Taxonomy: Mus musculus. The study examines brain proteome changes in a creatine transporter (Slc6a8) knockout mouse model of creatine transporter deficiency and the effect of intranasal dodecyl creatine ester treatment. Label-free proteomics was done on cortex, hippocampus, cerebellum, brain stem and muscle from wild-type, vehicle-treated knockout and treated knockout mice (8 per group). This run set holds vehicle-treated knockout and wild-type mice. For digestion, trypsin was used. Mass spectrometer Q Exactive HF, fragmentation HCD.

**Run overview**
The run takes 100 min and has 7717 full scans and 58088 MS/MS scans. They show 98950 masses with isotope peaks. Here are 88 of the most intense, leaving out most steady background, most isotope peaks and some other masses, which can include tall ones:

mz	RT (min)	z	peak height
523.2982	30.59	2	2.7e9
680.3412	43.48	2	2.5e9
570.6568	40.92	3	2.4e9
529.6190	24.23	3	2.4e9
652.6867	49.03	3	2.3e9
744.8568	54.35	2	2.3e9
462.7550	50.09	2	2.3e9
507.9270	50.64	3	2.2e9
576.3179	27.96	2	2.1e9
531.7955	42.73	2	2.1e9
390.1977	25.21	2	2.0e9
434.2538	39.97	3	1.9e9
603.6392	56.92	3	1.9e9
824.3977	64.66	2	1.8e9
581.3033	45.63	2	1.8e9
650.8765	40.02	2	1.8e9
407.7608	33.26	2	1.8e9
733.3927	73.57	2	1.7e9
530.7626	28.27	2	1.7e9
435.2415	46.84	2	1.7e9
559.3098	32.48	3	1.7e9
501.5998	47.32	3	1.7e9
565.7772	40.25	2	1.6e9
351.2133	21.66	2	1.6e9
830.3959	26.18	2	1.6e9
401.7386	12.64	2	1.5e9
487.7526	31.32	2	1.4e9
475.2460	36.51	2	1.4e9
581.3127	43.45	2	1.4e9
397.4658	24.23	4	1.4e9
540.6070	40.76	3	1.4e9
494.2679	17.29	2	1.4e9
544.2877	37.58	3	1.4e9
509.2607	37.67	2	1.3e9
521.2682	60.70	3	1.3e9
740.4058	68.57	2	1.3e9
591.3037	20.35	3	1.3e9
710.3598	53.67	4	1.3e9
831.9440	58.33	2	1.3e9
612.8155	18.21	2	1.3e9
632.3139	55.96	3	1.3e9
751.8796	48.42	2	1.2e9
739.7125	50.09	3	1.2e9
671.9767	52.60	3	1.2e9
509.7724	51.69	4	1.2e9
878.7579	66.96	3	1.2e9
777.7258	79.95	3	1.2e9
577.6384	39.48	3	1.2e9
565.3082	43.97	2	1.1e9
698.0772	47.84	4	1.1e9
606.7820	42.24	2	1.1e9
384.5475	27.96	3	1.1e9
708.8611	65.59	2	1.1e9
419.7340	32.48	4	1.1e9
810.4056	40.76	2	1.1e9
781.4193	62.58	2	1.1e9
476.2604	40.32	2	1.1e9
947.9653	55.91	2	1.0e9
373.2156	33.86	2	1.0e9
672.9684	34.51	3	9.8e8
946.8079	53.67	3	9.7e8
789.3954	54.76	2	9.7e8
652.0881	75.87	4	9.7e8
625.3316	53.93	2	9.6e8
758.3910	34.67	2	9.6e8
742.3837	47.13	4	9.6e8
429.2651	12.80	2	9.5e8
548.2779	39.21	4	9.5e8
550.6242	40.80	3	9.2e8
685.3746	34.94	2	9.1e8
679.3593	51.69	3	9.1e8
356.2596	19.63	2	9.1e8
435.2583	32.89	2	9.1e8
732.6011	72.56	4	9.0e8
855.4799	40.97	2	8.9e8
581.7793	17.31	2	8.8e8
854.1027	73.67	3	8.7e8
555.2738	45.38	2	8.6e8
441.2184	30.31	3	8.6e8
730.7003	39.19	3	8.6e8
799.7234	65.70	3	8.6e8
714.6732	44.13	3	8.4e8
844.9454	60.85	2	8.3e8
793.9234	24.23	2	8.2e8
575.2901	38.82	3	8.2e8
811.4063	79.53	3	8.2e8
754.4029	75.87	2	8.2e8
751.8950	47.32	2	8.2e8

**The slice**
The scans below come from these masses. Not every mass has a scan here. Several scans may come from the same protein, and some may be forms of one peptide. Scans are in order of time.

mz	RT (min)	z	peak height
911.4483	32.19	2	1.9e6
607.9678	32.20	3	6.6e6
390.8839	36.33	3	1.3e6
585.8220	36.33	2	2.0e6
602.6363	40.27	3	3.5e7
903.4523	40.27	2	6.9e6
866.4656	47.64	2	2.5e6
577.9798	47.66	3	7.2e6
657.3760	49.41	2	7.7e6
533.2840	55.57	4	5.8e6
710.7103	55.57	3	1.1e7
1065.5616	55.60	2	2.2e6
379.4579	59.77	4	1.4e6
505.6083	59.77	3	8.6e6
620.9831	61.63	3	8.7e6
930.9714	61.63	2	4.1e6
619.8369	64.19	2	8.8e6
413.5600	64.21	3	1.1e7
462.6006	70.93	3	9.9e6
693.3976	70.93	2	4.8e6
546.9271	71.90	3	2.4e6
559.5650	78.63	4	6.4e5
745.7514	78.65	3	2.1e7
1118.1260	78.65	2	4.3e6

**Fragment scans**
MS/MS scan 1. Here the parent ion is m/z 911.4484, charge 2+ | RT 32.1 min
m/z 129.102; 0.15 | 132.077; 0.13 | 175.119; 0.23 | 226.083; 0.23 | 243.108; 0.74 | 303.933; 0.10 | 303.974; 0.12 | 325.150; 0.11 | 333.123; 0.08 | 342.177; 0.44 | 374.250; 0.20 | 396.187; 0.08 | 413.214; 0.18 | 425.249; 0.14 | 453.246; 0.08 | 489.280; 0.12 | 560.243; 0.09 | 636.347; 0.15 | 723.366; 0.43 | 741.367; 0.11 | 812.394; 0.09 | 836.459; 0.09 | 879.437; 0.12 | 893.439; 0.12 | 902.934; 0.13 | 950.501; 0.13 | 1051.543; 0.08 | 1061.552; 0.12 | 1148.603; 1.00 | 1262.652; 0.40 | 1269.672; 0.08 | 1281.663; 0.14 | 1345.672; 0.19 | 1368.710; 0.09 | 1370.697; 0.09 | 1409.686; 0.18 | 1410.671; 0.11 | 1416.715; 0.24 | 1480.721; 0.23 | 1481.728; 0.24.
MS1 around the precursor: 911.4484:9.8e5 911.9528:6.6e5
Marked peaks: 175.119 -> y1, 374.250 -> y3, 489.280 -> y4, 636.347 -> y5, 836.459 -> y7, 950.501 -> y8, 1051.543 -> y9, 1148.603 -> y10, 1262.652 -> y11, 1409.686 -> y12, 1480.721 -> y13, 243.108 -> b2, 342.177 -> b3, 413.214 -> b4, 560.243 -> b5, 1416.715 -> y13-CH4SO, 226.083 -> b2-NH3, 325.150 -> b3-NH3, 396.187 -> b4-NH3, 902.934 -> parent-NH3^2+, 333.123 -> internal-AM(+15.99)N, 1481.728 -> y13 iso1
Matches:
1. NQVAM(+15.99)NPTNTVFDAKR | 0.99
From: Heat shock cognate 71 kDa protein (Hspa8, P63017)

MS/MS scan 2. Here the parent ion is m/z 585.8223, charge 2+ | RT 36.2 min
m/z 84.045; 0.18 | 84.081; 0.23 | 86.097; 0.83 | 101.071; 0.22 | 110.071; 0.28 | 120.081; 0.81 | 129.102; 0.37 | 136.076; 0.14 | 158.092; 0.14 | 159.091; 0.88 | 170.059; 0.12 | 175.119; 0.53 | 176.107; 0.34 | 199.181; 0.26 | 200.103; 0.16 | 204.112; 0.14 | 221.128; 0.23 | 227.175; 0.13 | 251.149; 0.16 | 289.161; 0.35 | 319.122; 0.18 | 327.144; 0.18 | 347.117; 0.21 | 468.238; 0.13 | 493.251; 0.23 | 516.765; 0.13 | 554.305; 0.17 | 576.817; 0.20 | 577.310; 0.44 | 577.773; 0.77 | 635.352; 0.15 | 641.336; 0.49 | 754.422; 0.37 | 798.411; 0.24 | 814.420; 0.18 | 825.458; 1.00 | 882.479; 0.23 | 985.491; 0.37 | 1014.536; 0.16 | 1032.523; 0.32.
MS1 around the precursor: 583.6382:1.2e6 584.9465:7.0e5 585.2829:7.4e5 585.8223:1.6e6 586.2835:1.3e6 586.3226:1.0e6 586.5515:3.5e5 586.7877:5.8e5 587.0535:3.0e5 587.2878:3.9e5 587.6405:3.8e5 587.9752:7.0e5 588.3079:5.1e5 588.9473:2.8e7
Marked peaks: 175.119 -> y1, 289.161 -> y2, 814.420 -> y6, 1014.536 -> y8, 882.479 -> b7, 158.092 -> y1-NH3, 576.817 -> parent-H2O^2+, 577.310 -> parent-NH3^2+, 84.045 -> imm(E-H2O), 86.097 -> imm(L/I), 159.091 -> imm(W)
Matches:
1. RTVPWLENR | 0.99
From: Alpha-actinin-3 (Actn3, O88990)
Apparently also in the isolation window: WC(+57.02)ALSHLER, charge 2, m/z 586.29; its peaks: 347.117 -> b2, 554.305 -> y4, 641.336 -> y5, 754.422 -> y6, 825.458 -> y7, 985.491 -> y8

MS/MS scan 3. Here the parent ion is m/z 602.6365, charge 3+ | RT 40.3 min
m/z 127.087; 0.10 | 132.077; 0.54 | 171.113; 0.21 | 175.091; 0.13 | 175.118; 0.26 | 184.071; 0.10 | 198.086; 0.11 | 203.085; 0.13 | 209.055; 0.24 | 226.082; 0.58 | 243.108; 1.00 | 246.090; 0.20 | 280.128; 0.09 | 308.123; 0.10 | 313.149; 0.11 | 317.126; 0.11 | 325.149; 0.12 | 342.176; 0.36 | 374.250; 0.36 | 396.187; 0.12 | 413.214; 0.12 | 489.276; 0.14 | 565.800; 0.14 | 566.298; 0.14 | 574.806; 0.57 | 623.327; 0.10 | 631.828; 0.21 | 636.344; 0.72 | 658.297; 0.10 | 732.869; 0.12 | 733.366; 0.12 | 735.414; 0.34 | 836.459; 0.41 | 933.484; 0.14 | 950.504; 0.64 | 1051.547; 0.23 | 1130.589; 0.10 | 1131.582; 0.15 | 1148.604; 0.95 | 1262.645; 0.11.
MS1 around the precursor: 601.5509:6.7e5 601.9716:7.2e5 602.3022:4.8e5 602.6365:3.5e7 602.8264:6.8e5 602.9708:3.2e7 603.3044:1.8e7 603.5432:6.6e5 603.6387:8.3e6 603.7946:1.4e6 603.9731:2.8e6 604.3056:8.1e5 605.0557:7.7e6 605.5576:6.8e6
Against scan 1, the neutral mass is about 15.99 Da lighter. The peaks in common include that scan's y3, y4, y5, y7, y8, y9, y10 and y11.
Marked peaks: 175.118 -> y1, 374.250 -> y3, 489.276 -> y4, 636.344 -> y5, 735.414 -> y6, 836.459 -> y7, 950.504 -> y8, 1051.547 -> y9, 1148.604 -> y10, 574.806 -> y10^2+, 1262.645 -> y11, 631.828 -> y11^2+, 732.869 -> y13^2+, 243.108 -> b2, 342.176 -> b3, 413.214 -> b4, 658.297 -> b6, 933.484 -> y8-NH3, 1130.589 -> y10-H2O, 1131.582 -> y10-NH3, 565.800 -> y10-H2O^2+, 566.298 -> y10-NH3^2+, 226.082 -> b2-NH3, 325.149 -> b3-NH3, 396.187 -> b4-NH3, 171.113 -> internal-VA, 175.091 -> internal-AM-CO, 203.085 -> internal-AM, 246.090 -> internal-MN, 313.149 -> internal-NPT, 317.126 -> internal-AMN, 733.366 -> y13^2+ iso1
Matches:
1. NQVAMNPTNTVFDAKR | 0.99
From: Heat shock cognate 71 kDa protein (Hspa8, P63017)

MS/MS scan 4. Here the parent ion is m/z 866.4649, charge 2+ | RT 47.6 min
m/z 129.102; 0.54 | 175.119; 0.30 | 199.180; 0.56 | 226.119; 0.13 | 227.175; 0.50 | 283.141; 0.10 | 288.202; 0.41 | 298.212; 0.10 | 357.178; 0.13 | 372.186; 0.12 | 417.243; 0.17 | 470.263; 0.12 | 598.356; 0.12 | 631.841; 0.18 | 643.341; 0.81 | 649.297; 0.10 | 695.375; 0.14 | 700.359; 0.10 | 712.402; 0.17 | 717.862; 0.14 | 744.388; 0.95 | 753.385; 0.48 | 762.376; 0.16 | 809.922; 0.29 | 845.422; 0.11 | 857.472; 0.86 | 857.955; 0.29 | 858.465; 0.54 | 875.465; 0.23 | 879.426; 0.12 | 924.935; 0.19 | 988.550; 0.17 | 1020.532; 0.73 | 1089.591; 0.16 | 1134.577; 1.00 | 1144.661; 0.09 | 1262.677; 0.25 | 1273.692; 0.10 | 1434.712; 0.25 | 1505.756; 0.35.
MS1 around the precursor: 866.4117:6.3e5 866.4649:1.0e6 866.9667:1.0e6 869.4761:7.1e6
Marked peaks: 175.119 -> y1, 288.202 -> y2, 417.243 -> y3, 643.341 -> y5, 744.388 -> y6, 857.472 -> y7, 1020.532 -> y8, 1134.577 -> y9, 1262.677 -> y10, 631.841 -> y10^2+, 1434.712 -> y12, 717.862 -> y12^2+, 1505.756 -> y13, 753.385 -> y13^2+, 809.922 -> y14^2+, 227.175 -> b2, 298.212 -> b3, 470.263 -> b5, 598.356 -> b6, 712.402 -> b7, 875.465 -> b8, 988.550 -> b9, 1089.591 -> b10, 695.375 -> b7-NH3, 199.180 -> a2, 857.955 -> parent-NH3^2+, 357.178 -> internal-LAGD, 372.186 -> internal-AGDK
Matches:
1. ILAGDKNYITPEELR | 0.99
From: Alpha-actinin-3 (Actn3, O88990)

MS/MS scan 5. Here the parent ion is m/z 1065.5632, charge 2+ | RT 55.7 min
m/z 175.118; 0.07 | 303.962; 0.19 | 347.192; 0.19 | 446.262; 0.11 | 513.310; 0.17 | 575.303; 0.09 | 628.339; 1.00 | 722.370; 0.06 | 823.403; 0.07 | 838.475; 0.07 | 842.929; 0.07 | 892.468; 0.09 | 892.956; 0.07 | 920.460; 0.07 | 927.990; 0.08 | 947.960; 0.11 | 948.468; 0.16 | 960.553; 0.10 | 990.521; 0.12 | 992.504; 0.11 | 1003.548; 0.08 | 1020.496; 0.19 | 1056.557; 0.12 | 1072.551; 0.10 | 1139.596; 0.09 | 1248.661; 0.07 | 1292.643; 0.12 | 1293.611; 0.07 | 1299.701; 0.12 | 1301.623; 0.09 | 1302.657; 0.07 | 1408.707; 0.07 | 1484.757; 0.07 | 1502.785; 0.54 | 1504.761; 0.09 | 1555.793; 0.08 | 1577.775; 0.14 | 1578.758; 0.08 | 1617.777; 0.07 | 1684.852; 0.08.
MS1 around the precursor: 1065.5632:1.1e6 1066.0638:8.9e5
Marked peaks: 347.192 -> y3, 446.262 -> y4, 575.303 -> y5, 722.370 -> y6, 1292.643 -> y12, 1502.785 -> y14, 513.310 -> b4, 628.339 -> b5, 838.475 -> b7, 1555.793 -> b14, 1684.852 -> b15, 842.929 -> b15^2+, 892.468 -> b16^2+, 927.990 -> b17^2+, 992.504 -> b18^2+, 1484.757 -> y14-H2O, 1056.557 -> parent-H2O^2+
Matches:
1. LRKDDPIGNLNTAFEVAEK | 0.99
From: Alpha-actinin-3 (Actn3, O88990)

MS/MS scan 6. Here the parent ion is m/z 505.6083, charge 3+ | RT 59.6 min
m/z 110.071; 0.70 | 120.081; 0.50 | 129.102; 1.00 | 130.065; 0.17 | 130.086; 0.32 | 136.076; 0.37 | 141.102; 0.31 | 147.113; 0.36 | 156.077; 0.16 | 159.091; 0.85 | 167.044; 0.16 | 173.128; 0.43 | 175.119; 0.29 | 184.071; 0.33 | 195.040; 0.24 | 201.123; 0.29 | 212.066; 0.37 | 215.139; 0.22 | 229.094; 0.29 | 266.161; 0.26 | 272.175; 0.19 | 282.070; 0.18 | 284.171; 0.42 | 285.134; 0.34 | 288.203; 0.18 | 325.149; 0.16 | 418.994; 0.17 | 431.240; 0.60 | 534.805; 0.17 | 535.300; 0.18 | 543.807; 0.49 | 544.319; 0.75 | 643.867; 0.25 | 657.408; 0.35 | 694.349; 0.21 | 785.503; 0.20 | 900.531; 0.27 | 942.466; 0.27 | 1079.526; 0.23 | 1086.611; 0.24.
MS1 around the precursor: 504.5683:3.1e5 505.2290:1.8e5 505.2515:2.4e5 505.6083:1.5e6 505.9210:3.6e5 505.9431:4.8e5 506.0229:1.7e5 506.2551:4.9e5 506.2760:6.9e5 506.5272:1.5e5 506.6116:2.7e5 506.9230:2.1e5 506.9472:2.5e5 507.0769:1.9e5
Marked peaks: 147.113 -> y1, 284.171 -> y2, 431.240 -> y3, 544.319 -> y4, 657.408 -> y5, 785.503 -> y6, 900.531 -> y7, 1086.611 -> y8, 543.807 -> y8^2+, 643.867 -> y10^2+, 229.094 -> b2, 129.102 -> y1-H2O, 130.086 -> y1-NH3, 266.161 -> y2-H2O, 534.805 -> y8-H2O^2+, 535.300 -> y8-NH3^2+, 212.066 -> b2-NH3, 173.128 -> internal-SL-CO, 201.123 -> internal-SL, 285.134 -> internal-FH, 110.071 -> imm(H), 120.081 -> imm(F), 159.091 -> imm(W)
Matches:
1. NNSLWDKLIFHK | 0.99
From: Long-chain-fatty-acid--CoA ligase 1 (Acsl1, P41216)

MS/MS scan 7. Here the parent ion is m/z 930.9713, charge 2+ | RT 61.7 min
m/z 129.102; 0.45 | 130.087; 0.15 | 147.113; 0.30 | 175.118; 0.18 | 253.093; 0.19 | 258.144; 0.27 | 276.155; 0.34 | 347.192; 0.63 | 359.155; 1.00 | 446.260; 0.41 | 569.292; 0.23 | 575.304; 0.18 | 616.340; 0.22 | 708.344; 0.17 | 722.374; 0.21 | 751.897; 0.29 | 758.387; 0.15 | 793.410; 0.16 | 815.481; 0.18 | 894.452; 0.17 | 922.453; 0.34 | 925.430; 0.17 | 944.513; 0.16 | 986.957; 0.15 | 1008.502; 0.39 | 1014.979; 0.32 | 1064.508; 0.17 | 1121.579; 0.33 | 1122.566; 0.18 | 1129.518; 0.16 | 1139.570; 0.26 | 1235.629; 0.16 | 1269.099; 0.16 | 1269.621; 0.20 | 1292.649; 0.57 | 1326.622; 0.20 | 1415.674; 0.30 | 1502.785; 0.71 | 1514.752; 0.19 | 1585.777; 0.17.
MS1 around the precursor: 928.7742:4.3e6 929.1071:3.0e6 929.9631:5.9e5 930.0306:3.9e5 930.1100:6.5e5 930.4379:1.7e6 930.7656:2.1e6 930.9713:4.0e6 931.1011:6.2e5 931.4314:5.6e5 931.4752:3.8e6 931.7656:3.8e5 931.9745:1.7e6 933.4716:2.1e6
Compared with scan 5, the neutral mass is about 269.18 Da lighter. The peaks in common include that scan's y3, y4, y5, y6, y12 and y14. Shifted by that mass, divided by the ion's charge: that scan's b5 to 359.155 (b3 here), b7 to 569.292 (b5 here), b15 to 1415.674 (b13 here), b15^2+ to 708.344 (b13^2+ here).
Marked peaks: 147.113 -> y1, 276.155 -> y2, 347.192 -> y3, 446.260 -> y4, 575.304 -> y5, 722.374 -> y6, 793.410 -> y7, 894.452 -> y8, 1008.502 -> y9, 1121.579 -> y10, 1235.629 -> y11, 1292.649 -> y12, 1502.785 -> y14, 751.897 -> y14^2+, 359.155 -> b3, 569.292 -> b5, 1139.570 -> b11, 1415.674 -> b13, 708.344 -> b13^2+, 1514.752 -> b14, 1585.777 -> b15, 129.102 -> y1-H2O, 130.087 -> y1-NH3, 258.144 -> y2-H2O, 1269.621 -> b12-NH3, 922.453 -> parent-NH3^2+
Matches:
1. KDDPIGNLNTAFEVAEK | 0.99
From: Alpha-actinin-3 (Actn3, O88990)

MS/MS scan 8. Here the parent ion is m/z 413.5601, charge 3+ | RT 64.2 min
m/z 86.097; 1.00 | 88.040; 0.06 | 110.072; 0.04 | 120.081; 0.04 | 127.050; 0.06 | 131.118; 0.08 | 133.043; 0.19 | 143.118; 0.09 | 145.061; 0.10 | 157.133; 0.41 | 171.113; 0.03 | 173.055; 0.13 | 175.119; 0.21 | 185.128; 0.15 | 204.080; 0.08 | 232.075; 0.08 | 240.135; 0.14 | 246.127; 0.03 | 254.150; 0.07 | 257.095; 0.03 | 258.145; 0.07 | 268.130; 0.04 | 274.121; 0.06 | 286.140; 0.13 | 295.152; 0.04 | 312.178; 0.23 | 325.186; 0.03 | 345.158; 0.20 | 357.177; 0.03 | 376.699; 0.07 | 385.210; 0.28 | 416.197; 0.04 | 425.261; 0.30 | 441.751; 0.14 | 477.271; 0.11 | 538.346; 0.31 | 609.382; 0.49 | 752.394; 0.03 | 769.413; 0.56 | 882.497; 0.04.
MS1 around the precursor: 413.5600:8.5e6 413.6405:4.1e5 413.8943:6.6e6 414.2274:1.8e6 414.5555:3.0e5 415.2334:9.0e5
Marked peaks: 175.119 -> y1, 312.178 -> y2, 425.261 -> y3, 538.346 -> y4, 609.382 -> y5, 769.413 -> y6, 385.210 -> y6^2+, 882.497 -> y7, 441.751 -> y7^2+, 477.271 -> y8^2+, 173.055 -> b2, 286.140 -> b3, 357.177 -> b4, 295.152 -> y2-NH3, 752.394 -> y6-NH3, 376.699 -> y6-NH3^2+, 268.130 -> b3-H2O, 88.040 -> a1, 145.061 -> a2, 258.145 -> a3, 143.118 -> internal-GL-CO, 157.133 -> internal-LA-CO, 171.113 -> internal-GL, 185.128 -> internal-LA, 204.080 -> internal-C(+57.02)A-CO, 232.075 -> internal-C(+57.02)A, 246.127 -> internal-LC(+57.02)-CO, 274.121 -> internal-LC(+57.02), 345.158 -> internal-ALC(+57.02), 416.197 -> internal-ALC(+57.02)A, 86.097 -> imm(L/I), 110.072 -> imm(H), 133.043 -> imm(C(cam))
Matches:
1. DGLALC(+57.02)ALIHR | 0.99
From: Alpha-actinin-3 (Actn3, O88990)

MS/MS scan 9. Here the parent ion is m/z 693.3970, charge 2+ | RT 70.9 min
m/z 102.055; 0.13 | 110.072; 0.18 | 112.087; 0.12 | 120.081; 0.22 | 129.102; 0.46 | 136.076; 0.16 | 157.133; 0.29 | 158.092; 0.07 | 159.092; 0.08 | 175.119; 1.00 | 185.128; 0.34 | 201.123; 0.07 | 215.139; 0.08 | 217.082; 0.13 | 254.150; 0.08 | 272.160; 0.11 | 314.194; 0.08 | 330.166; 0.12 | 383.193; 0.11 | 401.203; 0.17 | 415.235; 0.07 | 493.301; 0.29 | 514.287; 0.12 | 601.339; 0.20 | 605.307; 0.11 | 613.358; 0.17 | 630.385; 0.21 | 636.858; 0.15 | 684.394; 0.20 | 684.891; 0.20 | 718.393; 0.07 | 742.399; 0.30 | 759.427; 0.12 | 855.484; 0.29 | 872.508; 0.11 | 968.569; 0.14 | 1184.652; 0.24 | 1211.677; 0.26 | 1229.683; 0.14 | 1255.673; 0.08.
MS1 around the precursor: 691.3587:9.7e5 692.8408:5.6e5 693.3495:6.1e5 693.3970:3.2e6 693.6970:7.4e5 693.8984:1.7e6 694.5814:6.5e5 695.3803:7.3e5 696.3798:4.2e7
Marked peaks: 175.119 -> y1, 630.385 -> y4, 759.427 -> y5, 872.508 -> y6, 493.301 -> y7^2+, 601.339 -> y9^2+, 636.858 -> y10^2+, 185.128 -> b2, 272.160 -> b3, 401.203 -> b4, 514.287 -> b5, 1211.677 -> b10, 158.092 -> y1-NH3, 314.194 -> y2-NH3, 613.358 -> y4-NH3, 742.399 -> y5-NH3, 855.484 -> y6-NH3, 968.569 -> y7-NH3, 1184.652 -> y9-NH3, 1255.673 -> y10-NH3, 254.150 -> b3-H2O, 383.193 -> b4-H2O, 157.133 -> a2, 684.394 -> parent-H2O^2+, 684.891 -> parent-NH3^2+, 217.082 -> internal-SE, 330.166 -> internal-SEL, 102.055 -> imm(E), 112.087 -> imm(R-NH3), 159.092 -> imm(W)
Matches:
1. LASELLEWIRR | 0.99
From: Alpha-actinin-3 (Actn3, O88990) (or a close relative)

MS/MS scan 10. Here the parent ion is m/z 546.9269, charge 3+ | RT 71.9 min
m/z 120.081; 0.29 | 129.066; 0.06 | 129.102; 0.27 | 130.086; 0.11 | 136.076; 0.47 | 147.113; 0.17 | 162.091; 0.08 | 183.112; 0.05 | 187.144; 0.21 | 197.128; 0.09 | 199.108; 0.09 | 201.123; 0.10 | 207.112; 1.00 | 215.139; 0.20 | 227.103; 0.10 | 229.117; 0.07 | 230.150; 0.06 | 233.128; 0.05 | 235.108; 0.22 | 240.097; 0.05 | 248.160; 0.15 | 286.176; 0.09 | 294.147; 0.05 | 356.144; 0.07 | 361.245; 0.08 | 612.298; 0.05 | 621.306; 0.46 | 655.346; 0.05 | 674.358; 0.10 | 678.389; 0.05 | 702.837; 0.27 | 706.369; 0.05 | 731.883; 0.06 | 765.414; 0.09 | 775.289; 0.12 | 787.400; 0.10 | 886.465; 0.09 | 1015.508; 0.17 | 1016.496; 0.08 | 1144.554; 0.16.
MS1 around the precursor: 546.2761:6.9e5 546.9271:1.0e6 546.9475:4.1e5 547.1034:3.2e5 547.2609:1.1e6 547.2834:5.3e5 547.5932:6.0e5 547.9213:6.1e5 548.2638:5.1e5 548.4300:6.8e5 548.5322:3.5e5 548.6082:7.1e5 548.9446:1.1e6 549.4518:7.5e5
Marked peaks: 147.113 -> y1, 248.160 -> y2, 361.245 -> y3, 678.389 -> y6, 765.414 -> y7, 1144.554 -> y10, 621.306 -> y11^2+, 702.837 -> y12^2+, 235.108 -> b2, 775.289 -> b6, 129.102 -> y1-H2O, 130.086 -> y1-NH3, 230.150 -> y2-H2O, 612.298 -> y11-H2O^2+, 207.112 -> a2, 187.144 -> internal-LT-CO, 197.128 -> internal-LT-H2O, 201.123 -> internal-EV-CO, 215.139 -> internal-LT, 229.117 -> internal-EV, 120.081 -> imm(F), 136.076 -> imm(Y)
Matches:
1. SFYPEEVSSMVLTK, carrying a sodium ion in place of a proton (+21.982 Da) at an undetermined site | 0.90
From: Heat shock cognate 71 kDa protein (Hspa8, P63017)

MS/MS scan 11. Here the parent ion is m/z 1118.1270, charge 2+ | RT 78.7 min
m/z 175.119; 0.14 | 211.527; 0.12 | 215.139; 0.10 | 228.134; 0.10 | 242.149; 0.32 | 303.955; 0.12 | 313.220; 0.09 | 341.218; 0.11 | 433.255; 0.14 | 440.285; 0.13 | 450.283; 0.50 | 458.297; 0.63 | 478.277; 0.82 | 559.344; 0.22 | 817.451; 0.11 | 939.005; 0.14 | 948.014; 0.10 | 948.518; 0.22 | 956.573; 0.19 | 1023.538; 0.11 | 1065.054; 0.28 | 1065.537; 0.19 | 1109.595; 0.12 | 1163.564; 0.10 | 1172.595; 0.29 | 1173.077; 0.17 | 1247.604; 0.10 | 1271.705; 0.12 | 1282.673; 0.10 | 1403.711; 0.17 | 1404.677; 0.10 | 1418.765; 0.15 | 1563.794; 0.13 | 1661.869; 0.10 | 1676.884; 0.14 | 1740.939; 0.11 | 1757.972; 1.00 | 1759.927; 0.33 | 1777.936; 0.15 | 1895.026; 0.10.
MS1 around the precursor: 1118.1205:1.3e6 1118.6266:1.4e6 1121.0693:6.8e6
Marked peaks: 458.297 -> y4, 559.344 -> y5, 956.573 -> y9, 1271.705 -> y12, 1418.765 -> y13, 1757.972 -> y16, 1895.026 -> y17, 948.014 -> y17^2+, 242.149 -> b3, 341.218 -> b4, 478.277 -> b5, 817.451 -> b8, 1563.794 -> b15, 1676.884 -> b16, 1777.936 -> b17, 440.285 -> y4-H2O, 1740.939 -> y16-NH3, 939.005 -> y17-H2O^2+, 1759.927 -> b17-H2O, 313.220 -> a4, 450.283 -> a5, 1109.595 -> parent-NH3^2+, 215.139 -> internal-LT, 948.518 -> y17^2+ iso1
Matches:
1. GIAVHPELFSIDNGLLTPTLK | 0.90
From: Long-chain-fatty-acid--CoA ligase 1 (Acsl1, P41216)

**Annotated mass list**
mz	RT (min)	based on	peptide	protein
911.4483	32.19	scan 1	NQVAM(+15.99)NPTNTVFDAKR	Hspa8
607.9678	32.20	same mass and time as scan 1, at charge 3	NQVAM(+15.99)NPTNTVFDAKR	Hspa8
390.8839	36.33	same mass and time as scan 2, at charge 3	RTVPWLENR	Actn3
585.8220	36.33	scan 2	RTVPWLENR	Actn3
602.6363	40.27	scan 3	NQVAMNPTNTVFDAKR	Hspa8
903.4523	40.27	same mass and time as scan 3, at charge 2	NQVAMNPTNTVFDAKR	Hspa8
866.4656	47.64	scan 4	ILAGDKNYITPEELR	Actn3
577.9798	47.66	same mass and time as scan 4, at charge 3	ILAGDKNYITPEELR	Actn3
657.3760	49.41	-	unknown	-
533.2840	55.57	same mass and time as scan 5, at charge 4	LRKDDPIGNLNTAFEVAEK	Actn3
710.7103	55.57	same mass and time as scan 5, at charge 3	LRKDDPIGNLNTAFEVAEK	Actn3
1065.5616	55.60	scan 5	LRKDDPIGNLNTAFEVAEK	Actn3
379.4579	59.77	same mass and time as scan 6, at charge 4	NNSLWDKLIFHK	Acsl1
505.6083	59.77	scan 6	NNSLWDKLIFHK	Acsl1
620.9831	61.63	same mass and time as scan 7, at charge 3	KDDPIGNLNTAFEVAEK	Actn3
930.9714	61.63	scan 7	KDDPIGNLNTAFEVAEK	Actn3
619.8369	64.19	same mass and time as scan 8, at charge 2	DGLALC(+57.02)ALIHR	Actn3
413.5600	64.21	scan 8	DGLALC(+57.02)ALIHR	Actn3
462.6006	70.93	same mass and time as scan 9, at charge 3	LASELLEWIRR	Actn3 (or a close relative)
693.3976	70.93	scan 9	LASELLEWIRR	Actn3 (or a close relative)
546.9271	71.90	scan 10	SFYPEEVSSMVLTK with a sodium ion in place of a proton (+21.982 Da); the site is not settled	Hspa8
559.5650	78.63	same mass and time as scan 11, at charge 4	GIAVHPELFSIDNGLLTPTLK	Acsl1
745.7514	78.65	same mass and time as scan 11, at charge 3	GIAVHPELFSIDNGLLTPTLK	Acsl1
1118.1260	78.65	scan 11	GIAVHPELFSIDNGLLTPTLK	Acsl1

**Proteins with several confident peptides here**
- Scans 1, 3 and 10: 2 peptides of Heat shock cognate 71 kDa protein (Hspa8, P63017). These scans cover residues 57-72 and 113-126 of its 646 residues.
- Scans 2, 4, 5, 7, 8 and 9: 6 peptides of Alpha-actinin-3 (Actn3, O88990). These scans cover residues 188-198, 209-227, 295-313 and 843-857 of its 900 residues. 1 of the peptides could also come from a close relative.
- Scans 6 and 11: 2 peptides of Long-chain-fatty-acid--CoA ligase 1 (Acsl1, P41216). These scans cover residues 409-420 and 656-676 of its 699 residues.